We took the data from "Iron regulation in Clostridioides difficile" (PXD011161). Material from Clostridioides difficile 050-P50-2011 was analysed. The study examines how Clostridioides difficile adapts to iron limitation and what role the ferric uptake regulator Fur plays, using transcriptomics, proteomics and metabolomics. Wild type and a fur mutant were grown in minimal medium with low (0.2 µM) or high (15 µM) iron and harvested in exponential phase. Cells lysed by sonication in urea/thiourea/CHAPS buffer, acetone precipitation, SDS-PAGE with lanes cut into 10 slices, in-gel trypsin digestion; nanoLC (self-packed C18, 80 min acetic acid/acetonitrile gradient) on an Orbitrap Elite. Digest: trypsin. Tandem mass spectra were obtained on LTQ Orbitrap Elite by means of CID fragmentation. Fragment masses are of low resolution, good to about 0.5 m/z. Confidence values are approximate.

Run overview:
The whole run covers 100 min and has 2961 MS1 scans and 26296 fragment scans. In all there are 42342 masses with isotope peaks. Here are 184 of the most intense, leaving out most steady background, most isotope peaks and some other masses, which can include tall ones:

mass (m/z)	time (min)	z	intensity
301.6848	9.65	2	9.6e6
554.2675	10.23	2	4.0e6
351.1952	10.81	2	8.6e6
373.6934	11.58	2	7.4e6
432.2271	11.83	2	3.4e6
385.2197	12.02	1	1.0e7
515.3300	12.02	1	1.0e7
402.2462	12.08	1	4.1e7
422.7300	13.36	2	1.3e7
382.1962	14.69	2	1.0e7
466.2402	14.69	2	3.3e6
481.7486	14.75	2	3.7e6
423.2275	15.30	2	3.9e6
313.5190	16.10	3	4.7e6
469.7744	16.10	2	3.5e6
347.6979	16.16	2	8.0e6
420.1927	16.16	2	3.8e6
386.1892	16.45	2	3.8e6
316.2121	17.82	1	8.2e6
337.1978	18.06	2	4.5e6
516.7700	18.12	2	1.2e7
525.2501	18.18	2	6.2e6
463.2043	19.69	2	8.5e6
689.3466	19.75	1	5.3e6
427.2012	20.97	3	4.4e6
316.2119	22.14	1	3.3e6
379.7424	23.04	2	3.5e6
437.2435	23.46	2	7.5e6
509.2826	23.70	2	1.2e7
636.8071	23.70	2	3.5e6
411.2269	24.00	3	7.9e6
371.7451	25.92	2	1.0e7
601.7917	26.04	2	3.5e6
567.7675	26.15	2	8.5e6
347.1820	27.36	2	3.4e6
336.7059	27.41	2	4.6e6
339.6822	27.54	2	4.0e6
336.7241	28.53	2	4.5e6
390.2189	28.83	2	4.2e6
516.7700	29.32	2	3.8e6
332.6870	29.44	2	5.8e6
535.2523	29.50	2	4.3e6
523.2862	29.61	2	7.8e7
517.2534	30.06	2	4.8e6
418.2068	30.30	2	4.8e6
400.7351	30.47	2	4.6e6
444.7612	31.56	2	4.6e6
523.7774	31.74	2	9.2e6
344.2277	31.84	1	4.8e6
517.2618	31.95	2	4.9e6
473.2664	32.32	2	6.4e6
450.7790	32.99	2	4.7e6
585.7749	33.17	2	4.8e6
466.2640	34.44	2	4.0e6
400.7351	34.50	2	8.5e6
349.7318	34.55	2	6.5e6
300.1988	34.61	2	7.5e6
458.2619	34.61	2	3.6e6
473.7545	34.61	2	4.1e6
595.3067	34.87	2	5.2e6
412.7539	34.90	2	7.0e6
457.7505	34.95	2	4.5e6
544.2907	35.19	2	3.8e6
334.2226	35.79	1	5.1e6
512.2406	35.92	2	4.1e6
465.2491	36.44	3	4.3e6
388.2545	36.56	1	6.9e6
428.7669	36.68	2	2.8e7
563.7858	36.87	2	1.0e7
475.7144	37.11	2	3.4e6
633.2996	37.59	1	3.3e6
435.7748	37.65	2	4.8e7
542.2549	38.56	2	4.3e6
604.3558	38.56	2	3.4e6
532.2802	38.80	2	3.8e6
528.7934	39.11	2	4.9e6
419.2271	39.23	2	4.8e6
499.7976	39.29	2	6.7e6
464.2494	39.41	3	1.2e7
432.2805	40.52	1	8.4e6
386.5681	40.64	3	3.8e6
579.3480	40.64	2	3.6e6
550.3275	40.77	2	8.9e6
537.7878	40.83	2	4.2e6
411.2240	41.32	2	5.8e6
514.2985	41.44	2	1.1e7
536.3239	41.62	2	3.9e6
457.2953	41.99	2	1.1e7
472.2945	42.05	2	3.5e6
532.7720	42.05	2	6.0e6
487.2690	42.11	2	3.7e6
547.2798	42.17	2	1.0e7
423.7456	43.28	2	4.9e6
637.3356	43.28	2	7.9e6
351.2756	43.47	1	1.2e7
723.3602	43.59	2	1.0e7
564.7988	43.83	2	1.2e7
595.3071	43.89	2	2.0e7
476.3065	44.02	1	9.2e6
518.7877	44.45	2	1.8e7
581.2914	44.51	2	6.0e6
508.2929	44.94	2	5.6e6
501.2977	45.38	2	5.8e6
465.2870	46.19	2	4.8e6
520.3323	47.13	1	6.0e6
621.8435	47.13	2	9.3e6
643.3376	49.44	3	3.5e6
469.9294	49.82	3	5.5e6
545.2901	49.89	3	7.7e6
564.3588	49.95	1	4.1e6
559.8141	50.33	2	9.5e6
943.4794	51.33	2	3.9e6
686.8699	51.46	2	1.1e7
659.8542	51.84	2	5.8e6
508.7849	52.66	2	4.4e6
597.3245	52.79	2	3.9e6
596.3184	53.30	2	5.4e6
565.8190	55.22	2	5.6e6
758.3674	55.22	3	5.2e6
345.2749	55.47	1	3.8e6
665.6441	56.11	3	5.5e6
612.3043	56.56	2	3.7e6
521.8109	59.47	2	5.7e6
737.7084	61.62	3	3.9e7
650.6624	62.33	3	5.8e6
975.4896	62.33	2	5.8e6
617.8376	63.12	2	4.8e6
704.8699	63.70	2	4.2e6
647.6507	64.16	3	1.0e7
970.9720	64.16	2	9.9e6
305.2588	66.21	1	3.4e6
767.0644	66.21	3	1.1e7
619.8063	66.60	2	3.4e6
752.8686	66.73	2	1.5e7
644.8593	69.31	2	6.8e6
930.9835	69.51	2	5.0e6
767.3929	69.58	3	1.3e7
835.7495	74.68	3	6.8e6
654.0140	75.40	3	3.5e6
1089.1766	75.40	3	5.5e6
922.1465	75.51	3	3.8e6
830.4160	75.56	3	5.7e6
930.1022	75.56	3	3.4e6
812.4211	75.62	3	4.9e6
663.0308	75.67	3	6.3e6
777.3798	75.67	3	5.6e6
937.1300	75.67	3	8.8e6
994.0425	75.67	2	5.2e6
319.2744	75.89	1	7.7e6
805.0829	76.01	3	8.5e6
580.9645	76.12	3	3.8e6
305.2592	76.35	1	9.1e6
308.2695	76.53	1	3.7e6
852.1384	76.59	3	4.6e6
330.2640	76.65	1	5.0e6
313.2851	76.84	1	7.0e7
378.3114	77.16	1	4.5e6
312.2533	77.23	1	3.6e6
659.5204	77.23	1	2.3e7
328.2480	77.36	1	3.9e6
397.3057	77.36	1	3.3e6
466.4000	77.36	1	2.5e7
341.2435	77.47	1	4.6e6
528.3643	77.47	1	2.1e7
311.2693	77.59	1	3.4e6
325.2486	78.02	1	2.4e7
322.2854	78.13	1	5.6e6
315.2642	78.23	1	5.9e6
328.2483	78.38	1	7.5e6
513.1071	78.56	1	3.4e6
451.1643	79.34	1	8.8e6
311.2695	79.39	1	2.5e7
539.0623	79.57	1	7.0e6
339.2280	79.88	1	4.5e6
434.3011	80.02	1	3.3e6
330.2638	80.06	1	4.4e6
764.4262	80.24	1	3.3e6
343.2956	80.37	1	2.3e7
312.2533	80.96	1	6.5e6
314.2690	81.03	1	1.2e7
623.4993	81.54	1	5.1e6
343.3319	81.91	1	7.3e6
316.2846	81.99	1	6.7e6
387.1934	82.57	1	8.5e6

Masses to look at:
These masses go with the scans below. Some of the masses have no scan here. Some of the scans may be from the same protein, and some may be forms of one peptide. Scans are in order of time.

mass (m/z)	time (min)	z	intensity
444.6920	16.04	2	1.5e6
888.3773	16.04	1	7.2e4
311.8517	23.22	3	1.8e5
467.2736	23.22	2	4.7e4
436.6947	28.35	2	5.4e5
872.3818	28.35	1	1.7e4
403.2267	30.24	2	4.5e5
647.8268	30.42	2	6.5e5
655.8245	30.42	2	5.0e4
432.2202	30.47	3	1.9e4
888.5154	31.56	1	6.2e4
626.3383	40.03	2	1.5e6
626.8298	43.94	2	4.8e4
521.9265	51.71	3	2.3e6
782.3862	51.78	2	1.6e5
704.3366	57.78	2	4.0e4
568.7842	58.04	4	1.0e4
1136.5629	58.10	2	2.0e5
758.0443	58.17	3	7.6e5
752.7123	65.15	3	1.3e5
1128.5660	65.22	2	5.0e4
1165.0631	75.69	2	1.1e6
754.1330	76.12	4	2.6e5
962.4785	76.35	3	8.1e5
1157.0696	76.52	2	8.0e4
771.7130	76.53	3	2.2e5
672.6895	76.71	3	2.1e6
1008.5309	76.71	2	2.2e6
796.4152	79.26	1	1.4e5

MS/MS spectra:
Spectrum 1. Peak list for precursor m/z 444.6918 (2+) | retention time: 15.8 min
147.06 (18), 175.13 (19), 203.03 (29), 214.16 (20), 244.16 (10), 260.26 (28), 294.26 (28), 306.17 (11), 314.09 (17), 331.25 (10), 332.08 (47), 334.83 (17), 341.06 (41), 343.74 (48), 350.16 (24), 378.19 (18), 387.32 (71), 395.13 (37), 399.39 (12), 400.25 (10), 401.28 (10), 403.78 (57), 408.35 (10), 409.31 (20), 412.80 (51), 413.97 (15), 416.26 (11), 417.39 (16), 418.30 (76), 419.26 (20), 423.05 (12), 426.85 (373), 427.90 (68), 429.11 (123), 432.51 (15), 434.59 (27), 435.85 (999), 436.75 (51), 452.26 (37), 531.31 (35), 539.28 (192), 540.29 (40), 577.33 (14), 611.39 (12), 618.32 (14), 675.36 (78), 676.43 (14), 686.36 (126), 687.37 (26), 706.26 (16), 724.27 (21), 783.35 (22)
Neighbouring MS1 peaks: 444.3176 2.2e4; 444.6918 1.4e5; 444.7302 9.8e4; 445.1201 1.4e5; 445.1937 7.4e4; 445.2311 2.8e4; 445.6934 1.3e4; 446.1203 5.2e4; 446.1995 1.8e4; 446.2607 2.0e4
Fragment annotation:
294.26: y(2)
395.13: y(3)
452.26: y(4)
539.28: y(5)
686.36: y(6)
343.74: y(6)^2
387.32: y(7)^2
203.03: b(2)
350.16: b(3)
332.08: b(3)-18
724.27: b(7)-18
435.85: parent-18^2
540.29: y(5) isotope
687.37: y(6) isotope
Sequence: DSM(ox)SGTFK
Confidence: high, 99%
From: Phosphoribosylformylglycinamidine synthase (purL, Q18CW3)

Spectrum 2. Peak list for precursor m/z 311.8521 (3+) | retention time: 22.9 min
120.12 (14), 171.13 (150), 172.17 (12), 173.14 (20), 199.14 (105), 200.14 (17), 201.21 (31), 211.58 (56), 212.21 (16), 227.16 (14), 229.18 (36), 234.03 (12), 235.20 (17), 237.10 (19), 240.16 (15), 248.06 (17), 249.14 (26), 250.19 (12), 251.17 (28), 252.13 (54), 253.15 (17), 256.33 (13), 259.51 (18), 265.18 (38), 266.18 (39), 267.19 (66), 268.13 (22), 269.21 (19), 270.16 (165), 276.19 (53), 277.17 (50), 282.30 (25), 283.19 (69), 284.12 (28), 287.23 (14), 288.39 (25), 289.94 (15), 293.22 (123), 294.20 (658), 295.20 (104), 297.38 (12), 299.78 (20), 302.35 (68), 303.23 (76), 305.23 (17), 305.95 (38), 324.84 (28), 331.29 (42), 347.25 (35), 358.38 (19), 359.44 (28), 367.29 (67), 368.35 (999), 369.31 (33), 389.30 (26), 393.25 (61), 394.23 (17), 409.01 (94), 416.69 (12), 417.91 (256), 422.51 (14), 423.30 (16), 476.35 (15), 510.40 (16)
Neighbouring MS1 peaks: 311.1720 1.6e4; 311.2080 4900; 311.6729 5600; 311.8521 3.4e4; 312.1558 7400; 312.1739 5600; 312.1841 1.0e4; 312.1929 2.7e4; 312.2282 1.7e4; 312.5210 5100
Fragment annotation:
368.35: y(6)^2
417.91: y(7)^2
199.14: b(2)
409.01: y(7)-18^2
171.13: a(2)
Sequence: VVSPEFKK
Confidence: fairly high, 95%
From: Phosphoribosylformylglycinamidine synthase (purL, Q18CW3)

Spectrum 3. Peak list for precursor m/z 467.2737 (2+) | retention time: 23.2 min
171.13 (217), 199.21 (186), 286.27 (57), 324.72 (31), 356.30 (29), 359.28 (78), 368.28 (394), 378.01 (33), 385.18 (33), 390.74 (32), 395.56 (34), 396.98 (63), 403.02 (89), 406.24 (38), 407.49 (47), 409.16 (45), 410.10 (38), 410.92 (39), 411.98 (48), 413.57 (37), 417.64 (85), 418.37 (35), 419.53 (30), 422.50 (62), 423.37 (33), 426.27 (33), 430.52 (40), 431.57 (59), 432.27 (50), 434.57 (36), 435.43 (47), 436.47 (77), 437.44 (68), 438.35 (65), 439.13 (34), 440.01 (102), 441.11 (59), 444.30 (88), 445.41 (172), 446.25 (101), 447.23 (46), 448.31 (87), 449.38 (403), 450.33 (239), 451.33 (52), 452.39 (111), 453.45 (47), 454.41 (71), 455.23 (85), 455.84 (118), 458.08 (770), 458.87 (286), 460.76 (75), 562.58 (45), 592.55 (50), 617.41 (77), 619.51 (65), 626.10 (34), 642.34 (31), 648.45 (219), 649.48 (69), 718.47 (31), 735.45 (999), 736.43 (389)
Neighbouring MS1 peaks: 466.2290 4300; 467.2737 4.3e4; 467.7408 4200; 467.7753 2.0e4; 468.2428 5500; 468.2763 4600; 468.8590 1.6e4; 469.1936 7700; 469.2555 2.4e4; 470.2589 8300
Same neutral mass as scan 2, at another charge and at about the same time. Recurring here: that scan's b(2), y(6)^2 and y(7)^2.
Fragment annotation:
648.45: y(5)
735.45: y(6)
368.28: y(6)^2
417.64: y(7)^2
199.21: b(2)
286.27: b(3)
718.47: y(6)-17
171.13: a(2)
458.08: parent-18^2
649.48: y(5) isotope
736.43: y(6) isotope
Sequence: VVSPEFKK
Confidence: fairly high, 90%
From: Phosphoribosylformylglycinamidine synthase (purL, Q18CW3)

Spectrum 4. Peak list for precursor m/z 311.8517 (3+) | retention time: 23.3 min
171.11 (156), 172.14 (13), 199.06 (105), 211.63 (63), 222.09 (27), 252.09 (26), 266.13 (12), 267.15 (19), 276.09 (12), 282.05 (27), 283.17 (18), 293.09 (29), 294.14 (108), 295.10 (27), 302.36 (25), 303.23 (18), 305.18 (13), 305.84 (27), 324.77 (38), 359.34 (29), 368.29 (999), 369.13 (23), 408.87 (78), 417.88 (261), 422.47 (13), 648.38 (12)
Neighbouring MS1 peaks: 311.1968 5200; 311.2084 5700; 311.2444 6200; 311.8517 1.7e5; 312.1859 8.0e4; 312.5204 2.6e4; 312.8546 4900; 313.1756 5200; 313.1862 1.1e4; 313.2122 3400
Same neutral mass as scan 3, in a different charge state and at about the same time. Shared peaks include that scan's b(2), y(5), y(6)^2 and y(7)^2.
Fragment annotation:
211.63: y(3)^2
648.38: y(5)
324.77: y(5)^2
368.29: y(6)^2
417.88: y(7)^2
199.06: b(2)
359.34: y(6)-18^2
408.87: y(7)-18^2
171.11: a(2)
Sequence: VVSPEFKK
Confidence: high, 99%
From: Phosphoribosylformylglycinamidine synthase (purL, Q18CW3)

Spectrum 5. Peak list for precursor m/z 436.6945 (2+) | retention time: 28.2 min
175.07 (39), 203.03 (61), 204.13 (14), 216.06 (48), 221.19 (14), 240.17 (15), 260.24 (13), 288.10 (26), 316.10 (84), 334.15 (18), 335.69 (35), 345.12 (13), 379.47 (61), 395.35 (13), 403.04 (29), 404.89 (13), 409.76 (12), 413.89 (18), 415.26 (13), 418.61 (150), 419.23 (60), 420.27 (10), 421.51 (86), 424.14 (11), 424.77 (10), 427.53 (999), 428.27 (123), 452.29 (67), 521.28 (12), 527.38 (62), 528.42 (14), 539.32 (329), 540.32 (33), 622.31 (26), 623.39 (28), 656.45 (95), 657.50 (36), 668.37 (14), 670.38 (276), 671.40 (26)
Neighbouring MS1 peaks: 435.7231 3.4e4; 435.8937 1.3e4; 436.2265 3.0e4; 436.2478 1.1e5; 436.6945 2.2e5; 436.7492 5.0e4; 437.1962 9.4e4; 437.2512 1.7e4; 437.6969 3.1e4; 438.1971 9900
Against scan 1, the neutral mass is about 15.99 Da lighter. Shared peaks include that scan's b(2), y(4) and y(5). Moved by the same mass, divided by the ion's charge: scan 1's y(6) to 670.38, y(6)^2 to 335.69, y(7)^2 to 379.47.
Fragment annotation:
452.29: y(4)
539.32: y(5)
670.38: y(6)
335.69: y(6)^2
379.47: y(7)^2
203.03: b(2)
316.10: b(3)-18
175.07: a(2)
427.53: parent-18^2
540.32: y(5) isotope
671.40: y(6) isotope
Sequence: DSMSGTFK
Confidence: high, 99%
From: Phosphoribosylformylglycinamidine synthase (purL, Q18CW3)

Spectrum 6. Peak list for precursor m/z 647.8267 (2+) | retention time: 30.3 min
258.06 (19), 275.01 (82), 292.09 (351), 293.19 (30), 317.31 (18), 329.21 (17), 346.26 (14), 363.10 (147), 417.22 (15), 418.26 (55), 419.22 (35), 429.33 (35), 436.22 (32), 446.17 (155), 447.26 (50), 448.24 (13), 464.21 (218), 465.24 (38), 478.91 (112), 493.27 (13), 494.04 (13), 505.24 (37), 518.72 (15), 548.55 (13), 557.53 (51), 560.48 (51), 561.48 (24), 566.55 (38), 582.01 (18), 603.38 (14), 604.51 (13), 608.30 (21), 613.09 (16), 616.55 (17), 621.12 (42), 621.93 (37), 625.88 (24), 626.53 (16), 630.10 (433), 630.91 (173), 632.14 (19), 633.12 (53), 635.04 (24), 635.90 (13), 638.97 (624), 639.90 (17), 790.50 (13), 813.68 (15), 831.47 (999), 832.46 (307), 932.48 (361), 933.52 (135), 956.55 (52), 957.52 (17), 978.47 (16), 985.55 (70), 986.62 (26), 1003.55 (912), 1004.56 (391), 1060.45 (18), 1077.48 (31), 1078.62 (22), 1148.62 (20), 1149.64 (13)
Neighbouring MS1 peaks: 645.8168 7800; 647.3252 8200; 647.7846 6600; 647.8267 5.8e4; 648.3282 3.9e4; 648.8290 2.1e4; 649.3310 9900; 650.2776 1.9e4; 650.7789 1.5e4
Fragment annotation:
505.24: y(5)
831.47: y(8)
932.48: y(9)
1003.55: y(10)
292.09: b(2)
363.10: b(3)
464.21: b(4)
978.47: b(9)
1077.48: b(10)
1148.62: b(11)
985.55: y(10)-18
275.01: b(2)-17
446.17: b(4)-18
436.22: a(4)
638.97: parent-18^2
465.24: b(4) isotope
832.46: y(8) isotope
933.52: y(9) isotope
986.62: y(10)-18 isotope
1004.56: y(10) isotope
1078.62: b(10) isotope
1149.64: b(11) isotope
Sequence: YQATPTQGMVAK
Confidence: high, 99%
From: Phosphoribosylformylglycinamidine synthase (purL, Q18CW3)

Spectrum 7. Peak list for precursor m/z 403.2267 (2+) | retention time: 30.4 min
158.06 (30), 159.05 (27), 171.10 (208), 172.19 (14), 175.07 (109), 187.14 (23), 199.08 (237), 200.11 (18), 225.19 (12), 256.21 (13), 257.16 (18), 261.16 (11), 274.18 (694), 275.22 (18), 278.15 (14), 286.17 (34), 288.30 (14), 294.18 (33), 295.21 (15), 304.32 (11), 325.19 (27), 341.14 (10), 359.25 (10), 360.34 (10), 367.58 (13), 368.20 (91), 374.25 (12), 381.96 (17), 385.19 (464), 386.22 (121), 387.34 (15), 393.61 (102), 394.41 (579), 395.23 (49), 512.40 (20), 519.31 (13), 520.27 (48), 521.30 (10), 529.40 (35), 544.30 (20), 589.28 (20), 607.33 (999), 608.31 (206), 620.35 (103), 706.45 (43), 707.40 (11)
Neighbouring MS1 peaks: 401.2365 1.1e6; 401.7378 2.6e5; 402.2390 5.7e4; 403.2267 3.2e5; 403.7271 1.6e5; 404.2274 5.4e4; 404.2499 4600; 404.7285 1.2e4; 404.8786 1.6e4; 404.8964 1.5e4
Relative to scan 3, the neutral mass is about 128.09 Da lighter. The peaks in common include that scan's b(2) and b(3). Moved by the same mass: scan 3's y(5) to 520.27 (y(4) here), y(6) to 607.33 (y(5) here).
Fragment annotation:
294.18: y(2)
520.27: y(4)
607.33: y(5)
706.45: y(6)
199.08: b(2)
286.17: b(3)
589.28: y(5)-18
171.10: a(2)
394.41: parent-18^2
521.30: y(4) isotope
608.31: y(5) isotope
707.40: y(6) isotope
Sequence: VVSPEFK
Confidence: fairly high, 90%
From: Phosphoribosylformylglycinamidine synthase (purL, Q18CW3)

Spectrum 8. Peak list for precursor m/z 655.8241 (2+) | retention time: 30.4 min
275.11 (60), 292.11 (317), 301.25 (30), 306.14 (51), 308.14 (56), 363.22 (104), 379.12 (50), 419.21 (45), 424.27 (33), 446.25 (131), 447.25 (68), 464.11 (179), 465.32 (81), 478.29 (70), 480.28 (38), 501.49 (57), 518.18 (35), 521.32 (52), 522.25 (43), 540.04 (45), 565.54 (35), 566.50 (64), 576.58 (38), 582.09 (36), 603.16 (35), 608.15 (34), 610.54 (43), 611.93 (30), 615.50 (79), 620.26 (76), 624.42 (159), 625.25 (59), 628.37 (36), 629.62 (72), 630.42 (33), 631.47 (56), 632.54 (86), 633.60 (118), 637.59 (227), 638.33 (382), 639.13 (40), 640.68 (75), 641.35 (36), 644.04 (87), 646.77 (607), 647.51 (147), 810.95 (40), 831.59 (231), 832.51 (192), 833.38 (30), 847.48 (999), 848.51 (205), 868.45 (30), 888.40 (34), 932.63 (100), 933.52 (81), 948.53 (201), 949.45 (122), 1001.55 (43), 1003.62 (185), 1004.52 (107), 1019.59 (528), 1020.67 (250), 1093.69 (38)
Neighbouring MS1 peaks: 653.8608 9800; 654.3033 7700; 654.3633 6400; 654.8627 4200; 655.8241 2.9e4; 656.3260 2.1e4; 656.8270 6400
Against scan 6, this peptide measures about 15.99 Da heavier. The peaks in common include that scan's b(2) and b(3). Moved by the same mass: that scan's b(10) to 1093.69, y(5) to 521.32, y(8) to 847.48, y(9) to 948.53, y(10) to 1019.59.
Fragment annotation:
521.32: y(5)
847.48: y(8)
948.53: y(9)
1019.59: y(10)
292.11: b(2)
363.22: b(3)
1093.69: b(10)
1001.55: y(10)-18
275.11: b(2)-17
446.25: b(4)-18 or y(4)-18
464.11: b(4) or y(4)
646.77: parent-18^2
848.51: y(8) isotope
949.45: y(9) isotope
1020.67: y(10) isotope
Sequence: YQATPTQGM(ox)VAK
Confidence: high, 99%
From: Phosphoribosylformylglycinamidine synthase (purL, Q18CW3)

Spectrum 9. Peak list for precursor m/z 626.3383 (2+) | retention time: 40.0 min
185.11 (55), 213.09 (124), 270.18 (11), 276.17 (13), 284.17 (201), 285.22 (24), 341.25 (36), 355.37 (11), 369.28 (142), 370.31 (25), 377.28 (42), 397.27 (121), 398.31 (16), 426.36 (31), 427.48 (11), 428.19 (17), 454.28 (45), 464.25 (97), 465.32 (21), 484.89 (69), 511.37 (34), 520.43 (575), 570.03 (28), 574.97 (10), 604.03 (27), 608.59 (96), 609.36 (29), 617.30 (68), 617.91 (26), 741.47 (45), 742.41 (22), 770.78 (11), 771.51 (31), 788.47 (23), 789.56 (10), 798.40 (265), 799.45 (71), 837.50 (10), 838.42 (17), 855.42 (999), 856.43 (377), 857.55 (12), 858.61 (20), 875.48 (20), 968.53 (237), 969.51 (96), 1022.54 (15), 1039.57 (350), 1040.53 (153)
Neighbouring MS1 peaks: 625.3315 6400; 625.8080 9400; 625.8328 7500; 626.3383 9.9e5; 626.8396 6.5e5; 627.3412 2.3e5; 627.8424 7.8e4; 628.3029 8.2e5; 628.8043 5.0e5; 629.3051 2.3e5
Fragment annotation:
276.17: y(2)
377.28: y(3)
464.25: y(4)
741.47: y(6)
798.40: y(7)
855.42: y(8)
968.53: y(9)
484.89: y(9)^2
1039.57: y(10)
520.43: y(10)^2
570.03: y(11)^2
213.09: b(2)
284.17: b(3)
397.27: b(4)
454.28: b(5)
511.37: b(6)
788.47: b(8)
875.48: b(9)
771.51: b(8)-17
185.11: a(2)
369.28: a(4)
426.36: a(5)
617.30: parent-18^2
398.31: b(4) isotope
465.32: y(4) isotope
742.41: y(6) isotope
789.56: b(8) isotope
799.45: y(7) isotope
856.43: y(8) isotope
969.51: y(9) isotope
1040.53: y(10) isotope
Sequence: LVAIGGNYSTTR
Confidence: high, 99%
From: Phosphoribosylformylglycinamidine synthase (purL, Q18CW3)

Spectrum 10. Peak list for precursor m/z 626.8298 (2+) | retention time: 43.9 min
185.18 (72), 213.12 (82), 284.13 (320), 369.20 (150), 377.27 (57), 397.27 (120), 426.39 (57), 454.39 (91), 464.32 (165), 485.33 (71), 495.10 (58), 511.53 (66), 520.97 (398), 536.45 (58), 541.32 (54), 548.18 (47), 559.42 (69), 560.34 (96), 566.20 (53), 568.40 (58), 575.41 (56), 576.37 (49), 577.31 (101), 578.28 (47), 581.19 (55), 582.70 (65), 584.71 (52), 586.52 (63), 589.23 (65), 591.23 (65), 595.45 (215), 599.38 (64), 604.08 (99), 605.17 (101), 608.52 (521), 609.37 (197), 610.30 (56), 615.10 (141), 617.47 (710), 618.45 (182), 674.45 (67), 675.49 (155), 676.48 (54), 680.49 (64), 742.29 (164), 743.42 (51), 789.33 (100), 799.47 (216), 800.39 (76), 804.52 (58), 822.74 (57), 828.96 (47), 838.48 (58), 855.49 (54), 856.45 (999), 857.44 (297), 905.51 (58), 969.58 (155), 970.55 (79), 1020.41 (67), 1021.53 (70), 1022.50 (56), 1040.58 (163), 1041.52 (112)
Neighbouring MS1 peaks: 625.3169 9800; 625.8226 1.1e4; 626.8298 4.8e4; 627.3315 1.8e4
Against scan 9, this peptide measures about 0.98 Da heavier. Shared peaks include that scan's b(2), b(3), b(4), b(5), b(6), y(3), y(4) and y(9)^2.
Fragment annotation:
377.27: y(3)
464.32: y(4)
742.29: y(6)
799.47: y(7)
856.45: y(8)
969.58: y(9)
485.33: y(9)^2
1040.58: y(10)
520.97: y(10)^2
213.12: b(2)
284.13: b(3)
397.27: b(4)
454.39: b(5)
511.53: b(6)
838.48: y(8)-18
185.18: a(2)
426.39: a(5)
617.47: parent-18^2
743.42: y(6) isotope
800.39: y(7) isotope
857.44: y(8) isotope
970.55: y(9) isotope
1041.52: y(10) isotope
Sequence: LVAIGGN(deam)YSTTR
Confidence: high, 98%
From: Phosphoribosylformylglycinamidine synthase (purL, Q18CW3)

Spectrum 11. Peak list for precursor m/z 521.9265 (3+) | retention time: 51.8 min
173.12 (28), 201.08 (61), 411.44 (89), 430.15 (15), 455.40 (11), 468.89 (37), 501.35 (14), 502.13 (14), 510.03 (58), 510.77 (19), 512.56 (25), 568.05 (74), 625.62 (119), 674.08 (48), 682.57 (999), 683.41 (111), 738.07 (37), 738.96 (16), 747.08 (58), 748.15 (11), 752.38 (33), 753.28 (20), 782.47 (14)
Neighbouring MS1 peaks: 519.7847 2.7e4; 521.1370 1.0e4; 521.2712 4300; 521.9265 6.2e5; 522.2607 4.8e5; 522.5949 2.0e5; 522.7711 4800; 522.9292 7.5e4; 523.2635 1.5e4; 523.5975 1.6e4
Fragment annotation:
411.44: y(6)^2
468.89: y(7)^2
568.05: y(9)^2
625.62: y(10)^2
682.57: y(11)^2
747.08: y(12)^2
201.08: b(2)
430.15: b(4)
738.07: y(12)-18^2
173.12: a(2)
Sequence: AENDVVDFEELKR
Confidence: high, 99%
From: Phosphoribosylformylglycinamidine synthase (purL, Q18CW3)

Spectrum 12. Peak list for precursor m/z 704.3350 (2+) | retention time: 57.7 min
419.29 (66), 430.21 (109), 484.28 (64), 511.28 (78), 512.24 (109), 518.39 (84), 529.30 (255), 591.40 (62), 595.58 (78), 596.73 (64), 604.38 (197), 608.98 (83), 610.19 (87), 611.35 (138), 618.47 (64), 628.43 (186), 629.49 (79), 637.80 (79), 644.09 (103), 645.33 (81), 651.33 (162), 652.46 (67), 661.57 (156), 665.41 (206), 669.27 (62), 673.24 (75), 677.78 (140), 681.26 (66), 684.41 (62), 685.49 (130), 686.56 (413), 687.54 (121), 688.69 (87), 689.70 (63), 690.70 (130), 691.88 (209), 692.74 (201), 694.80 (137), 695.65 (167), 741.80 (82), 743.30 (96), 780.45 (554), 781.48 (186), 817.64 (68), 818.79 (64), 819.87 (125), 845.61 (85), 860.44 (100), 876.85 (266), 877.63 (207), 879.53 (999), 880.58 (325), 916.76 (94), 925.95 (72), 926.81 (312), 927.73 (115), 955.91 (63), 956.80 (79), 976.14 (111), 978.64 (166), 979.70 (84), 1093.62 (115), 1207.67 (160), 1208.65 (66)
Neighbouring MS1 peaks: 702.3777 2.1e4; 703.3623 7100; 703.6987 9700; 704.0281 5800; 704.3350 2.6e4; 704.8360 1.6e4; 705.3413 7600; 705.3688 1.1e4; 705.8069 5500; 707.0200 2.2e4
Fragment annotation:
518.39: y(4)
665.41: y(5)
780.45: y(6)
879.53: y(7)
978.64: y(8)
1093.62: y(9)
1207.67: y(10)
604.38: y(10)^2
430.21: b(4)
529.30: b(5)
628.43: b(6)
743.30: b(7)
511.28: b(5)-18
512.24: b(5)-17
611.35: b(6)-17
695.65: parent-18^2
629.49: b(6) isotope
781.48: y(6) isotope
880.58: y(7) isotope
979.70: y(8) isotope
1208.65: y(10) isotope
Sequence: AENDVVDFEELK
Confidence: high, 99%
From: Phosphoribosylformylglycinamidine synthase (purL, Q18CW3)

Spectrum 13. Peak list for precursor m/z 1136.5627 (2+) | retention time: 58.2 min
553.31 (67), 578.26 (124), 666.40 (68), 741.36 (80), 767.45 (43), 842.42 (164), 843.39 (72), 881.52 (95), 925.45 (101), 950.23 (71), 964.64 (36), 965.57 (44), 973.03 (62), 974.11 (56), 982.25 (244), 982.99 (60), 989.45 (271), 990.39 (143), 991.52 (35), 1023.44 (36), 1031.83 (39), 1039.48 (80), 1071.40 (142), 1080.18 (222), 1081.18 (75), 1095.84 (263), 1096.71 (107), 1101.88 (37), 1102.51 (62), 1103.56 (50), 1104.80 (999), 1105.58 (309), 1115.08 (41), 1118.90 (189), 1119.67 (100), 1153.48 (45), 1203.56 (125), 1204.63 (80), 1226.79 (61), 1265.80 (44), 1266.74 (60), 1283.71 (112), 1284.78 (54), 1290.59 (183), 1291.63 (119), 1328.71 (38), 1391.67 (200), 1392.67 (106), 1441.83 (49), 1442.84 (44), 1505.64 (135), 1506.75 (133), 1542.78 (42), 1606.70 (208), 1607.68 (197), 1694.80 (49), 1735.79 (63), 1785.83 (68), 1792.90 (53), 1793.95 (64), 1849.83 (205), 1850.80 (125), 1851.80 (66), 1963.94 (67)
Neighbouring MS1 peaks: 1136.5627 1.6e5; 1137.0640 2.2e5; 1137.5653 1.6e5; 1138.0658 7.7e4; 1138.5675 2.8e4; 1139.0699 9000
Fragment annotation:
578.26: y(5)
741.36: y(6)
842.42: y(7)
989.45: y(8)
1102.51: y(9)
1203.56: y(10)
1290.59: y(11)
1391.67: y(12)
1505.64: y(13)
1606.70: y(14)
1735.79: y(15)
1792.90: y(16)
1849.83: y(17)
925.45: y(17)^2
982.25: y(18)^2
1080.18: y(20)^2
666.40: b(7)
767.45: b(8)
881.52: b(9)
1283.71: b(13)
1694.80: b(16)
973.03: y(18)-18^2
964.64: b(10)-18
965.57: b(10)-17
1153.48: b(12)-17
1265.80: b(13)-18
1266.74: b(13)-17
843.39: y(7) isotope
990.39: y(8) isotope
1103.56: y(9) isotope
1204.63: y(10) isotope
1284.78: b(13) isotope
1291.63: y(11) isotope
1392.67: y(12) isotope
1506.75: y(13) isotope
1607.68: y(14) isotope
1793.95: y(16) isotope
1850.80: y(17) isotope
Sequence: IPVLGGETNTSTIM(ox)TYGYNPK
Confidence: high, 99%
From: Phosphoribosylformylglycinamidine synthase (purL, Q18CW3)

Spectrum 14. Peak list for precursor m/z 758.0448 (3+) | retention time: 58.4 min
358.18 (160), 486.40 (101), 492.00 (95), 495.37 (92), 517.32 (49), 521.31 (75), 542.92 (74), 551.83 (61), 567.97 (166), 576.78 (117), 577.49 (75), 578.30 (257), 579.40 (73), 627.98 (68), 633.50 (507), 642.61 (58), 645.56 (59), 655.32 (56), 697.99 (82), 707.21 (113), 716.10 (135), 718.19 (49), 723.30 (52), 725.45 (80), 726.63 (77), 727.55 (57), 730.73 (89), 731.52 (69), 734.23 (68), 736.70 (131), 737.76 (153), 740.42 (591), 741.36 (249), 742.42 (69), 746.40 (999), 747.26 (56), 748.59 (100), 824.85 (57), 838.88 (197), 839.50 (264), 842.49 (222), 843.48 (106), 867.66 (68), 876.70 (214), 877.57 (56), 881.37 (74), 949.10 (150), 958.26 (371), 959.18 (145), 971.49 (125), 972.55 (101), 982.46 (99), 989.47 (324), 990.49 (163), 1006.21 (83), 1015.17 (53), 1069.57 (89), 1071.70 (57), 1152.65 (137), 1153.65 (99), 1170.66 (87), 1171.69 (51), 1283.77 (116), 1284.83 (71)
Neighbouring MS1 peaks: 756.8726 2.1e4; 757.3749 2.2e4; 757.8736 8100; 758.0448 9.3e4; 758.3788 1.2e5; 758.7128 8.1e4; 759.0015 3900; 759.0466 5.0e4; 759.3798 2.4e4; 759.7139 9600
The same neutral mass as scan 13, in a different charge state and at about the same time. Recurring here: scan 13's b(9), b(13), y(5), y(6), y(7) and y(8).
Fragment annotation:
358.18: y(3)
521.31: y(4)
578.30: y(5)
741.36: y(6)
842.49: y(7)
989.47: y(8)
495.37: y(8)^2
551.83: y(9)^2
881.37: b(9)
492.00: b(10)^2
1069.57: b(11)
1170.66: b(12)
1283.77: b(13)
642.61: b(13)^2
716.10: b(14)^2
876.70: b(17)^2
958.26: b(18)^2
1015.17: b(19)^2
723.30: y(6)-18
971.49: y(8)-18
1152.65: b(12)-18
576.78: b(12)-18^2
633.50: b(13)-18^2
949.10: b(18)-18^2
1006.21: b(19)-18^2
982.46: b(10) or y(18)^2
579.40: y(5) isotope
742.42: y(6) isotope
843.48: y(7) isotope
990.49: y(8) isotope
1153.65: b(12)-18 isotope
1171.69: b(12) isotope
1284.83: b(13) isotope
Sequence: IPVLGGETNTSTIM(ox)TYGYNPK
Confidence: high, 99%
From: Phosphoribosylformylglycinamidine synthase (purL, Q18CW3)

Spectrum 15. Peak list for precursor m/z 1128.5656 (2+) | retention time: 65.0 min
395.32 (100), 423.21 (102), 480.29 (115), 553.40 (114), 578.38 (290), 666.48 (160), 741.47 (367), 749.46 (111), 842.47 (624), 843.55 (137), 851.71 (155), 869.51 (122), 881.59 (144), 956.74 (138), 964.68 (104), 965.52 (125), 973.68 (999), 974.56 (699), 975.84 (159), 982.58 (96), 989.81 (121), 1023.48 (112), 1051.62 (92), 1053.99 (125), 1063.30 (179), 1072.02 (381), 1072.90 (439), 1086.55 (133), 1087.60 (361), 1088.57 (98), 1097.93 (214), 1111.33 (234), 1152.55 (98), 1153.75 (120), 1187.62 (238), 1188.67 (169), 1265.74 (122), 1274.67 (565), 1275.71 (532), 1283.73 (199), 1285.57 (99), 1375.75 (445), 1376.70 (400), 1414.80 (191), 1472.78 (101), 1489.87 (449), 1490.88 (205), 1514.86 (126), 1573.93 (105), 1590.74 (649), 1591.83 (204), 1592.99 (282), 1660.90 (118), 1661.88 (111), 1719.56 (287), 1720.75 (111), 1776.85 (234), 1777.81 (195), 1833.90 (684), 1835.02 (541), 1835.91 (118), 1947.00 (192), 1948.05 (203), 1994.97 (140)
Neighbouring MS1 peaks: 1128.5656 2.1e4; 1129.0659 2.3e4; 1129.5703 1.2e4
Compared with scan 13, the neutral mass is about 15.99 Da lighter. The peaks in common include scan 13's b(7), b(9), b(13), y(5), y(6) and y(7). Shifted by that mass: scan 13's y(8) to 973.68, y(9) to 1086.55, y(10) to 1187.62, y(11) to 1274.67, y(12) to 1375.75.
Fragment annotation:
578.38: y(5)
741.47: y(6)
842.47: y(7)
973.68: y(8)
1086.55: y(9)
1187.62: y(10)
1274.67: y(11)
1375.75: y(12)
1489.87: y(13)
1590.74: y(14)
1776.85: y(16)
1833.90: y(17)
1947.00: y(18)
1023.48: y(19)^2
1072.02: y(20)^2
423.21: b(4)
480.29: b(5)
666.48: b(7)
881.59: b(9)
982.58: b(10)
1283.73: b(13)
1414.80: b(14)
1472.78: y(13)-17
749.46: b(8)-18
965.52: b(10)-17
1051.62: b(11)-18
1152.55: b(12)-18
1265.74: b(13)-18
1660.90: b(16)-18
1994.97: b(19)-18
395.32: a(4)
843.55: y(7) isotope
974.56: y(8) isotope
1188.67: y(10) isotope
1275.71: y(11) isotope
1376.70: y(12) isotope
1490.88: y(13) isotope
1591.83: y(14) isotope
1777.81: y(16) isotope
1835.02: y(17) isotope
1948.05: y(18) isotope
Sequence: IPVLGGETNTSTIMTYGYNPK
Confidence: high, 99%
From: Phosphoribosylformylglycinamidine synthase (purL, Q18CW3)

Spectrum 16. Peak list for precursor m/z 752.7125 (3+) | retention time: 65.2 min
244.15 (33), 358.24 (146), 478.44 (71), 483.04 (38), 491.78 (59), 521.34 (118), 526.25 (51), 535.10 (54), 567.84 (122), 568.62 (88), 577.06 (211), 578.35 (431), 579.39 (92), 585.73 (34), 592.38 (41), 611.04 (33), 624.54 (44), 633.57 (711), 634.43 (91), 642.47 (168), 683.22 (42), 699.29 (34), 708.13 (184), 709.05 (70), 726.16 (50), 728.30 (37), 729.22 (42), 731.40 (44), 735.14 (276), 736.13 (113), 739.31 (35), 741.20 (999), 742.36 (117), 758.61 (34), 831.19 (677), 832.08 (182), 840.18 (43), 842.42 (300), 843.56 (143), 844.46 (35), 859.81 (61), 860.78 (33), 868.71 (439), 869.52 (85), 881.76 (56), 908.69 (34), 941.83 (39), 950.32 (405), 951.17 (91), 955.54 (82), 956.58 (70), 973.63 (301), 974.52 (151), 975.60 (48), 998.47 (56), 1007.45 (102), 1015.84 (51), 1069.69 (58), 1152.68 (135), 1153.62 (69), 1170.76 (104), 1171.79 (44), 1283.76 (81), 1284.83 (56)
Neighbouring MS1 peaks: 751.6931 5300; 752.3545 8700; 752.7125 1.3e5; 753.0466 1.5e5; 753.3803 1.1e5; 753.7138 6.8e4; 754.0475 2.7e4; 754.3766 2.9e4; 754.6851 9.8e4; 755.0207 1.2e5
The same neutral mass as scan 15, at another charge and at about the same time. The peaks in common include that scan's b(13), y(5), y(7) and y(8).
Fragment annotation:
244.15: y(2)
358.24: y(3)
521.34: y(4)
578.35: y(5)
842.42: y(7)
973.63: y(8)
491.78: b(10)^2
1069.69: b(11)
1170.76: b(12)
1283.76: b(13)
642.47: b(13)^2
708.13: b(14)^2
758.61: b(15)^2
840.18: b(16)^2
868.71: b(17)^2
950.32: b(18)^2
1007.45: b(19)^2
955.54: y(8)-18
1152.68: b(12)-18
577.06: b(12)-18^2
633.57: b(13)-18^2
831.19: b(16)-18^2
579.39: y(5) isotope
843.56: y(7) isotope
974.52: y(8) isotope
1171.79: b(12) isotope
1284.83: b(13) isotope
Sequence: IPVLGGETNTSTIMTYGYNPK
Confidence: high, 99%
From: Phosphoribosylformylglycinamidine synthase (purL, Q18CW3)

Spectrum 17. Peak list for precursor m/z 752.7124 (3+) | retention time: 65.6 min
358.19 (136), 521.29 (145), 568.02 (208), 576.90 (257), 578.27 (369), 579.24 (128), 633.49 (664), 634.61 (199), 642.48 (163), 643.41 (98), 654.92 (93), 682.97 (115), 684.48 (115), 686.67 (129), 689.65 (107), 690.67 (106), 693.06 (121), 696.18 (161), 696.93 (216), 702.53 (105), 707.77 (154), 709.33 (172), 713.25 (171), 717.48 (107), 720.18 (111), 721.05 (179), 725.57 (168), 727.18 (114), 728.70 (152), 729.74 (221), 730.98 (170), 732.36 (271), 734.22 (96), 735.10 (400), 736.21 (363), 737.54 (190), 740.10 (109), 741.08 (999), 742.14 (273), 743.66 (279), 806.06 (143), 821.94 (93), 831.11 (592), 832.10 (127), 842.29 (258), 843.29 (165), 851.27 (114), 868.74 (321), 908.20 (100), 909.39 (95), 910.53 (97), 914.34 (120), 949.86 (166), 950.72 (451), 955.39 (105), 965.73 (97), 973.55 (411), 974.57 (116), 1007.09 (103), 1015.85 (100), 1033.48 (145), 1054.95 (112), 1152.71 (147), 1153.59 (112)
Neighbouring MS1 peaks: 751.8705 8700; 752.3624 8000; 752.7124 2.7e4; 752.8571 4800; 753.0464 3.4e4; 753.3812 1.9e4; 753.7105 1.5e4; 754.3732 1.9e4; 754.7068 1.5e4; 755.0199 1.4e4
Same precursor as scan 16 and at about the same time. The peaks in common include scan 16's b(17)^2, b(18)^2, b(19)^2, y(3), y(4), y(5), y(7) and y(8).
Fragment annotation:
358.19: y(3)
521.29: y(4)
578.27: y(5)
741.08: y(6)
842.29: y(7)
973.55: y(8)
642.48: b(13)^2
707.77: b(14)^2
868.74: b(17)^2
949.86: b(18)^2
1007.09: b(19)^2
955.39: y(8)-18
633.49: b(13)-18^2
831.11: b(16)-18^2
579.24: y(5) isotope
742.14: y(6) isotope
843.29: y(7) isotope
974.57: y(8) isotope
Sequence: IPVLGGETNTSTIMTYGYNPK
Confidence: fairly high, 90%
From: Phosphoribosylformylglycinamidine synthase (purL, Q18CW3)

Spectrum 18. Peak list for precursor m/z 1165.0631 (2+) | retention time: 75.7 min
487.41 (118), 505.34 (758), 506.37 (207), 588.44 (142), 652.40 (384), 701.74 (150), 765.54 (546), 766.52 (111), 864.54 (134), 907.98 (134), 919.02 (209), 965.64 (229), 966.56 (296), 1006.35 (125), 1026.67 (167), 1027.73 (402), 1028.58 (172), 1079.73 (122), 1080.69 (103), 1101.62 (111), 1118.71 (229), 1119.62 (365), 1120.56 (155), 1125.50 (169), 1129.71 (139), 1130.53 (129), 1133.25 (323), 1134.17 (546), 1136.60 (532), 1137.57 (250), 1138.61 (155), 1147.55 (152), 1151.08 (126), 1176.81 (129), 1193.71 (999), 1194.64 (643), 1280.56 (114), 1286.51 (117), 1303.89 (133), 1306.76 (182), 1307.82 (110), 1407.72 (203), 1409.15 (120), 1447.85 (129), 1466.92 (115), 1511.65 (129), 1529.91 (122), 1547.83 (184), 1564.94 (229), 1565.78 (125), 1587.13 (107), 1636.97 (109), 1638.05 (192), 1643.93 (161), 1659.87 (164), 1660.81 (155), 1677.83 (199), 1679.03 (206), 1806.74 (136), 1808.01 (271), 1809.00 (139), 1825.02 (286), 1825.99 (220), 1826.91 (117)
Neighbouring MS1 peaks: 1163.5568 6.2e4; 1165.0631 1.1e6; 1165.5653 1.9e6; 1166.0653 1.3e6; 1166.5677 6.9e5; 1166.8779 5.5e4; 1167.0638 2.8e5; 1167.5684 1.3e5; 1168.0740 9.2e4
Fragment annotation:
505.34: y(5)
652.40: y(6)
765.54: y(7)
864.54: y(8)
965.64: y(9)
1079.73: y(10)
1193.71: y(12)
1306.76: y(13)
1407.72: y(14)
1636.97: y(16)
1564.94: b(15)
1677.83: b(16)
1825.02: b(17)
487.41: y(5)-18
1006.35: b(9)-17
1119.62: b(10)-17
1447.85: b(14)-18
1547.83: b(15)-17
1659.87: b(16)-18
1808.01: b(17)-17
1118.71: b(10)-18 or y(11)-18
1136.60: y(11) or b(10)
506.37: y(5) isotope
766.52: y(7) isotope
1080.69: y(10) isotope
1120.56: b(10)-17 isotope
1194.64: y(12) isotope
1307.82: y(13) isotope
1565.78: b(15) isotope
1660.81: b(16)-18 isotope
1809.00: b(17)-17 isotope
1825.99: b(17) isotope
Sequence: GLVEM(ox)FDNTIGGNTVLM(ox)PFGGK
Confidence: high, 99%
From: Phosphoribosylformylglycinamidine synthase (purL, Q18CW3)

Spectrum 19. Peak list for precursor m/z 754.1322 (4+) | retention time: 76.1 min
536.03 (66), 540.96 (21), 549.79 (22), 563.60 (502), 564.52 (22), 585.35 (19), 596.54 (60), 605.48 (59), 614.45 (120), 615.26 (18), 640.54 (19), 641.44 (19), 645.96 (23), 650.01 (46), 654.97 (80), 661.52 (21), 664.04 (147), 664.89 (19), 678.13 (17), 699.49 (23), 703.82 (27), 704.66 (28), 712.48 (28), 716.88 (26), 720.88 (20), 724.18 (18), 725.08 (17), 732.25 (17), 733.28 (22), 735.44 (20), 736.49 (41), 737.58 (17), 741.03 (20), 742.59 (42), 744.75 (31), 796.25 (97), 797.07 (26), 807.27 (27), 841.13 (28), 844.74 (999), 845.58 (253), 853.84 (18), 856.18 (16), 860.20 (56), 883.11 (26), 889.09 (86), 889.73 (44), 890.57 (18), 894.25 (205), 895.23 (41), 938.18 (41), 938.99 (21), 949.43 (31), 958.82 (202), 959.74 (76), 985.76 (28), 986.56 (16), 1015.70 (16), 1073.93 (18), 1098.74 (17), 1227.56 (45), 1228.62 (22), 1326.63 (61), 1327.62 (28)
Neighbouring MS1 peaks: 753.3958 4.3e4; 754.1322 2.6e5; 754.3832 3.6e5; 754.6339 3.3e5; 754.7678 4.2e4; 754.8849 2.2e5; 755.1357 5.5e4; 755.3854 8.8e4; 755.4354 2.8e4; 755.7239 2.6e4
Fragment annotation:
661.52: y(6)
796.25: y(15)^2
844.74: y(16)^2
563.60: y(16)^3
894.25: y(17)^2
958.82: y(18)^2
889.09: y(25)^3
549.79: b(10)^2
1227.56: b(11)
614.45: b(11)^2
1326.63: b(12)
664.04: b(12)^2
654.97: b(12)-18^2
1228.62: b(11) isotope
1327.62: b(12) isotope
Sequence: DSM(ox)SGTFKDIEVPPTLVSFAVDTVDAKK
Confidence: fairly high, 90%
From: Phosphoribosylformylglycinamidine synthase (purL, Q18CW3)

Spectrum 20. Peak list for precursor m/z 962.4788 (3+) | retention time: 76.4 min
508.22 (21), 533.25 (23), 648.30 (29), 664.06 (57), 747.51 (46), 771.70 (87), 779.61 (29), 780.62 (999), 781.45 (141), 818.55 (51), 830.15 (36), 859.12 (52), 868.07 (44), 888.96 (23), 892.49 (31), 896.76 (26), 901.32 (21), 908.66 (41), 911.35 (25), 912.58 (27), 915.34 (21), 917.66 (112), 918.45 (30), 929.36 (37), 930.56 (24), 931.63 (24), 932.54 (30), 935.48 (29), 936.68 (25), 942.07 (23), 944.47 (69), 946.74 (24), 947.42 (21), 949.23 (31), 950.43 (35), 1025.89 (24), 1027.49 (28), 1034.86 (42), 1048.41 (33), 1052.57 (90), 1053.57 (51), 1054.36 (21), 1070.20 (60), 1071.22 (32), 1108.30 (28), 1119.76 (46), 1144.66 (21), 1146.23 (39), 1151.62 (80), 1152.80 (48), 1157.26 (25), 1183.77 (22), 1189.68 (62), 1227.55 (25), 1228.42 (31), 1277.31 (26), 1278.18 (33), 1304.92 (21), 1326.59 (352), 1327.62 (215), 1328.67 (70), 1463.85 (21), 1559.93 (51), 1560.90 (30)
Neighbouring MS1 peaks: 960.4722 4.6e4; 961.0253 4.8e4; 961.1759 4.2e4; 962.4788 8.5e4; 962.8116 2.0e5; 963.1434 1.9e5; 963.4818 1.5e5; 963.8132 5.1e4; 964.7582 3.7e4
Relative to scan 19, the neutral mass is about 128.09 Da lighter. The peaks in common include that scan's b(11) and b(12). Moved by the same mass, divided by the ion's charge: that scan's y(16)^2 to 780.62 (y(15)^2 here), y(17)^2 to 830.15 (y(16)^2 here).
Fragment annotation:
648.30: y(6)
747.51: y(7)
818.55: y(8)
1052.57: y(10)
1151.62: y(11)
1559.93: y(15)
780.62: y(15)^2
830.15: y(16)^2
1146.23: y(21)^2
1227.55: b(11)
1326.59: b(12)
868.07: b(16)^2
917.66: b(17)^2
1070.20: b(20)^2
1119.76: b(21)^2
1277.31: b(24)^2
771.70: y(15)-18^2
1053.57: y(10) isotope
1152.80: y(11) isotope
1327.62: b(12) isotope
1560.90: y(15) isotope
Sequence: DSM(ox)SGTFKDIEVPPTLVSFAVDTVDAK
Confidence: fairly high, 90%
From: Phosphoribosylformylglycinamidine synthase (purL, Q18CW3)

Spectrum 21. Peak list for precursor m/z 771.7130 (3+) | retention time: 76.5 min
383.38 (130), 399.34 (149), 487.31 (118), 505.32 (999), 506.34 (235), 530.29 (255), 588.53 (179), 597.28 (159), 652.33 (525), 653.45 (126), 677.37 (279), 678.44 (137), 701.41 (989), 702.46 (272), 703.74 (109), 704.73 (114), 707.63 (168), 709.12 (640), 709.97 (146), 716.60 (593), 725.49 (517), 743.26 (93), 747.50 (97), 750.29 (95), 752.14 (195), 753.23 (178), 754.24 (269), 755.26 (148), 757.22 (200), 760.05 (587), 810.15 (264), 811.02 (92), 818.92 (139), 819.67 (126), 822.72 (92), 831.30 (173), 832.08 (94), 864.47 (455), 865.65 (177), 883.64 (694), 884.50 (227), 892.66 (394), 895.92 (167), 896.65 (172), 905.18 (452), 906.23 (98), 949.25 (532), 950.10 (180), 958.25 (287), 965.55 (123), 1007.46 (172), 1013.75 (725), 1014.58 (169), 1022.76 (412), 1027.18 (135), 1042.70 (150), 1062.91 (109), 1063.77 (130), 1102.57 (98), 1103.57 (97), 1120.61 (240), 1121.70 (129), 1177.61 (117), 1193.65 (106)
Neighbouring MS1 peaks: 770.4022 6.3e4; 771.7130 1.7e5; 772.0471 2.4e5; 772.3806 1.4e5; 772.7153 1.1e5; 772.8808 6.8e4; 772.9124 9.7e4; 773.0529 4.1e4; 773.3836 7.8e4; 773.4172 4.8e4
Against scan 18, the neutral mass is about 15.99 Da lighter. Recurring here: scan 18's y(5), y(6), y(8), y(9) and y(12).
Fragment annotation:
505.32: y(5)
652.33: y(6)
383.38: y(7)^2
864.47: y(8)
965.55: y(9)
1193.65: y(12)
597.28: y(12)^2
704.73: y(14)^2
818.92: y(16)^2
892.66: y(17)^2
958.25: y(18)^2
1022.76: y(19)^2
399.34: b(4)
530.29: b(5)
677.37: b(6)
1007.46: b(9)
1120.61: b(10)
1177.61: b(11)
725.49: b(14)^2
905.18: b(17)^2
1027.18: b(19)^2
487.31: y(5)-18
1102.57: b(10)-18
716.60: b(14)-18^2
895.92: b(17)-18^2
506.34: y(5) isotope
653.45: y(6) isotope
678.44: b(6) isotope
865.65: y(8) isotope
1121.70: b(10) isotope
Sequence: GLVEMFDNTIGGNTVLM(ox)PFGGK
Confidence: high, 99%
From: Phosphoribosylformylglycinamidine synthase (purL, Q18CW3)

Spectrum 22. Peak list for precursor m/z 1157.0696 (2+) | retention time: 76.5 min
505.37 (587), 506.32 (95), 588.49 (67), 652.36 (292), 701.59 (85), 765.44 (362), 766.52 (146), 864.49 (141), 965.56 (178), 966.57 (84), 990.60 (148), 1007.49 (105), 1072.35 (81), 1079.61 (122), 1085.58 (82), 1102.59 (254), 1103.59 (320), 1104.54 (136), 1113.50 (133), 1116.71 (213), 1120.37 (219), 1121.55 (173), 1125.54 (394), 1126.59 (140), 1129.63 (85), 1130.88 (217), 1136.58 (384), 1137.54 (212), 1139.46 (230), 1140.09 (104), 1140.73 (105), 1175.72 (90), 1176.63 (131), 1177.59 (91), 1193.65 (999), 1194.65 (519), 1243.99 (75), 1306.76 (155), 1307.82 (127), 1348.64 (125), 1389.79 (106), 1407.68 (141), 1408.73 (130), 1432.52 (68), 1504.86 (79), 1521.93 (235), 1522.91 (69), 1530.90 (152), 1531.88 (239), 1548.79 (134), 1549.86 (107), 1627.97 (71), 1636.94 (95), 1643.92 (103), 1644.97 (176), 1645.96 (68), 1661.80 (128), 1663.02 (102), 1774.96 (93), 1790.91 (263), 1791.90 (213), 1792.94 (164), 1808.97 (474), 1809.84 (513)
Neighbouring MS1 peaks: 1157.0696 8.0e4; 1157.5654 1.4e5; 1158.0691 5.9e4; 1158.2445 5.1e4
Same neutral mass as scan 21, at another charge and at about the same time. Recurring here: scan 21's b(9), y(5), y(6), y(8), y(9) and y(12).
Fragment annotation:
505.37: y(5)
652.36: y(6)
765.44: y(7)
864.49: y(8)
965.56: y(9)
1079.61: y(10)
1136.58: y(11)
1193.65: y(12)
1306.76: y(13)
1407.68: y(14)
1521.93: y(15)
1636.94: y(16)
1072.35: y(20)^2
1007.49: b(9)
1348.64: b(13)
1548.79: b(15)
1661.80: b(16)
1808.97: b(17)
1176.63: y(12)-17
588.49: y(12)-18^2
1389.79: y(14)-18
1504.86: y(15)-17
990.60: b(9)-17
1102.59: b(10)-18
1103.59: b(10)-17
1432.52: b(14)-17
1643.92: b(16)-18
1790.91: b(17)-18
506.32: y(5) isotope
766.52: y(7) isotope
966.57: y(9) isotope
1104.54: b(10)-17 isotope
1137.54: y(11) isotope
1194.65: y(12) isotope
1307.82: y(13) isotope
1408.73: y(14) isotope
1522.91: y(15) isotope
1549.86: b(15) isotope
1809.84: b(17) isotope
Sequence: GLVEMFDNTIGGNTVLM(ox)PFGGK
Confidence: high, 99%
From: Phosphoribosylformylglycinamidine synthase (purL, Q18CW3)

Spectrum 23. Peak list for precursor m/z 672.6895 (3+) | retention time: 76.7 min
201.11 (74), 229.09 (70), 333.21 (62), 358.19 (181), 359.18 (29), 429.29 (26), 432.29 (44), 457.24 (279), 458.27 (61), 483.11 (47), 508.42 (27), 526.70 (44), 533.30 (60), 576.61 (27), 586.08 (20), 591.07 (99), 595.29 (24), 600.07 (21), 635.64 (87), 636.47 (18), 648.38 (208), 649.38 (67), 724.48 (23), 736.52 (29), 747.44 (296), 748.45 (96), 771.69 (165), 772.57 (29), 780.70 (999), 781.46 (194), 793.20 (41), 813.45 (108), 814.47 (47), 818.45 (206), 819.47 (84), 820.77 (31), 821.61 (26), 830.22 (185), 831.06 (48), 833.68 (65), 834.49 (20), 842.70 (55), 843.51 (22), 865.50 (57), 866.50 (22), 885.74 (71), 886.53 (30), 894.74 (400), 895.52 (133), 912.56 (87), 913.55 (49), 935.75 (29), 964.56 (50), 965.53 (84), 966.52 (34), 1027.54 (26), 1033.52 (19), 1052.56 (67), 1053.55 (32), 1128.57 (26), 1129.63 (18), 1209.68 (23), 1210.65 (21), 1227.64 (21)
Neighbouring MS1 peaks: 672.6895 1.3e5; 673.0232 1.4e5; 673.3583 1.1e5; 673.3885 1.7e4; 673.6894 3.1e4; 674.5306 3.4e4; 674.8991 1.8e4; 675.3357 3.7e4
Against scan 20, this peptide measures about 869.37 Da lighter. Recurring here: that scan's y(6), y(7), y(8), y(10), y(15)^2 and y(16)^2. Shifted by that mass, divided by the ion's charge: scan 20's b(11) to 358.19 (b(3) here), b(12) to 457.24 (b(4) here), b(20)^2 to 635.64 (b(12)^2 here).
Fragment annotation:
333.21: y(3)
432.29: y(4)
533.30: y(5)
648.38: y(6)
747.44: y(7)
818.45: y(8)
965.53: y(9)
1052.56: y(10)
780.70: y(15)^2
830.22: y(16)^2
894.74: y(17)^2
229.09: b(2)
358.19: b(3)
457.24: b(4)
865.50: b(8)
964.56: b(9)
635.64: b(12)^2
771.69: y(15)-18^2
591.07: b(11)-18^2
429.29: a(4)
359.18: b(3) isotope
458.27: b(4) isotope
649.38: y(6) isotope
748.45: y(7) isotope
819.47: y(8) isotope
866.50: b(8) isotope
966.52: y(9) isotope
1053.55: y(10) isotope
Sequence: DIEVPPTLVSFAVDTVDAK
Confidence: high, 99%
From: Phosphoribosylformylglycinamidine synthase (purL, Q18CW3)

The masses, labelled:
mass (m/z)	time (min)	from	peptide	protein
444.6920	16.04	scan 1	DSM(ox)SGTFK	purL
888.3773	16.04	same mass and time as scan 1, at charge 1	DSM(ox)SGTFK	purL
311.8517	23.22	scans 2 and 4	VVSPEFKK	purL
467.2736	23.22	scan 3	VVSPEFKK	purL
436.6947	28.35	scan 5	DSMSGTFK	purL
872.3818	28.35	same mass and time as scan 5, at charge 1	DSMSGTFK	purL
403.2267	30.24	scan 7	VVSPEFK	purL
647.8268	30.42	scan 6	YQATPTQGMVAK	purL
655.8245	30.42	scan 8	YQATPTQGM(ox)VAK	purL
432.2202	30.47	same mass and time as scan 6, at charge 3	YQATPTQGMVAK	purL
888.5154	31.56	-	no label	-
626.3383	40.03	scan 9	LVAIGGNYSTTR	purL
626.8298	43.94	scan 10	LVAIGGN(deam)YSTTR	purL
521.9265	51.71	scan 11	AENDVVDFEELKR	purL
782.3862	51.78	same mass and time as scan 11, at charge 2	AENDVVDFEELKR	purL
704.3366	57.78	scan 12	AENDVVDFEELK	purL
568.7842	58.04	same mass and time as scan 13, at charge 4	IPVLGGETNTSTIM(ox)TYGYNPK	purL
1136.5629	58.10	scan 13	IPVLGGETNTSTIM(ox)TYGYNPK	purL
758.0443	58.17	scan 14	IPVLGGETNTSTIM(ox)TYGYNPK	purL
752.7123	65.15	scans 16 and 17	IPVLGGETNTSTIMTYGYNPK	purL
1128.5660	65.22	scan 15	IPVLGGETNTSTIMTYGYNPK	purL
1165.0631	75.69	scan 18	GLVEM(ox)FDNTIGGNTVLM(ox)PFGGK	purL
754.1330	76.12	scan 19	DSM(ox)SGTFKDIEVPPTLVSFAVDTVDAKK	purL
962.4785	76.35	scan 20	DSM(ox)SGTFKDIEVPPTLVSFAVDTVDAK	purL
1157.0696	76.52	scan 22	GLVEMFDNTIGGNTVLM(ox)PFGGK	purL
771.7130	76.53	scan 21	GLVEMFDNTIGGNTVLM(ox)PFGGK	purL
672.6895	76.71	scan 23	DIEVPPTLVSFAVDTVDAK	purL
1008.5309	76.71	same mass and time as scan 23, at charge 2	DIEVPPTLVSFAVDTVDAK	purL
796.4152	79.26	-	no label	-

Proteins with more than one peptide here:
- Scans 1, 2, 3, 4, 5, 6, 7, 8, 9, 10, 11, 12, 13, 14, 15, 16, 17, 18, 19, 20, 21, 22 and 23: 12 peptides of Phosphoribosylformylglycinamidine synthase (purL, Q18CW3). These scans cover residues 668-722, 743-754, 797-832 and 845-857 of its 1268 residues.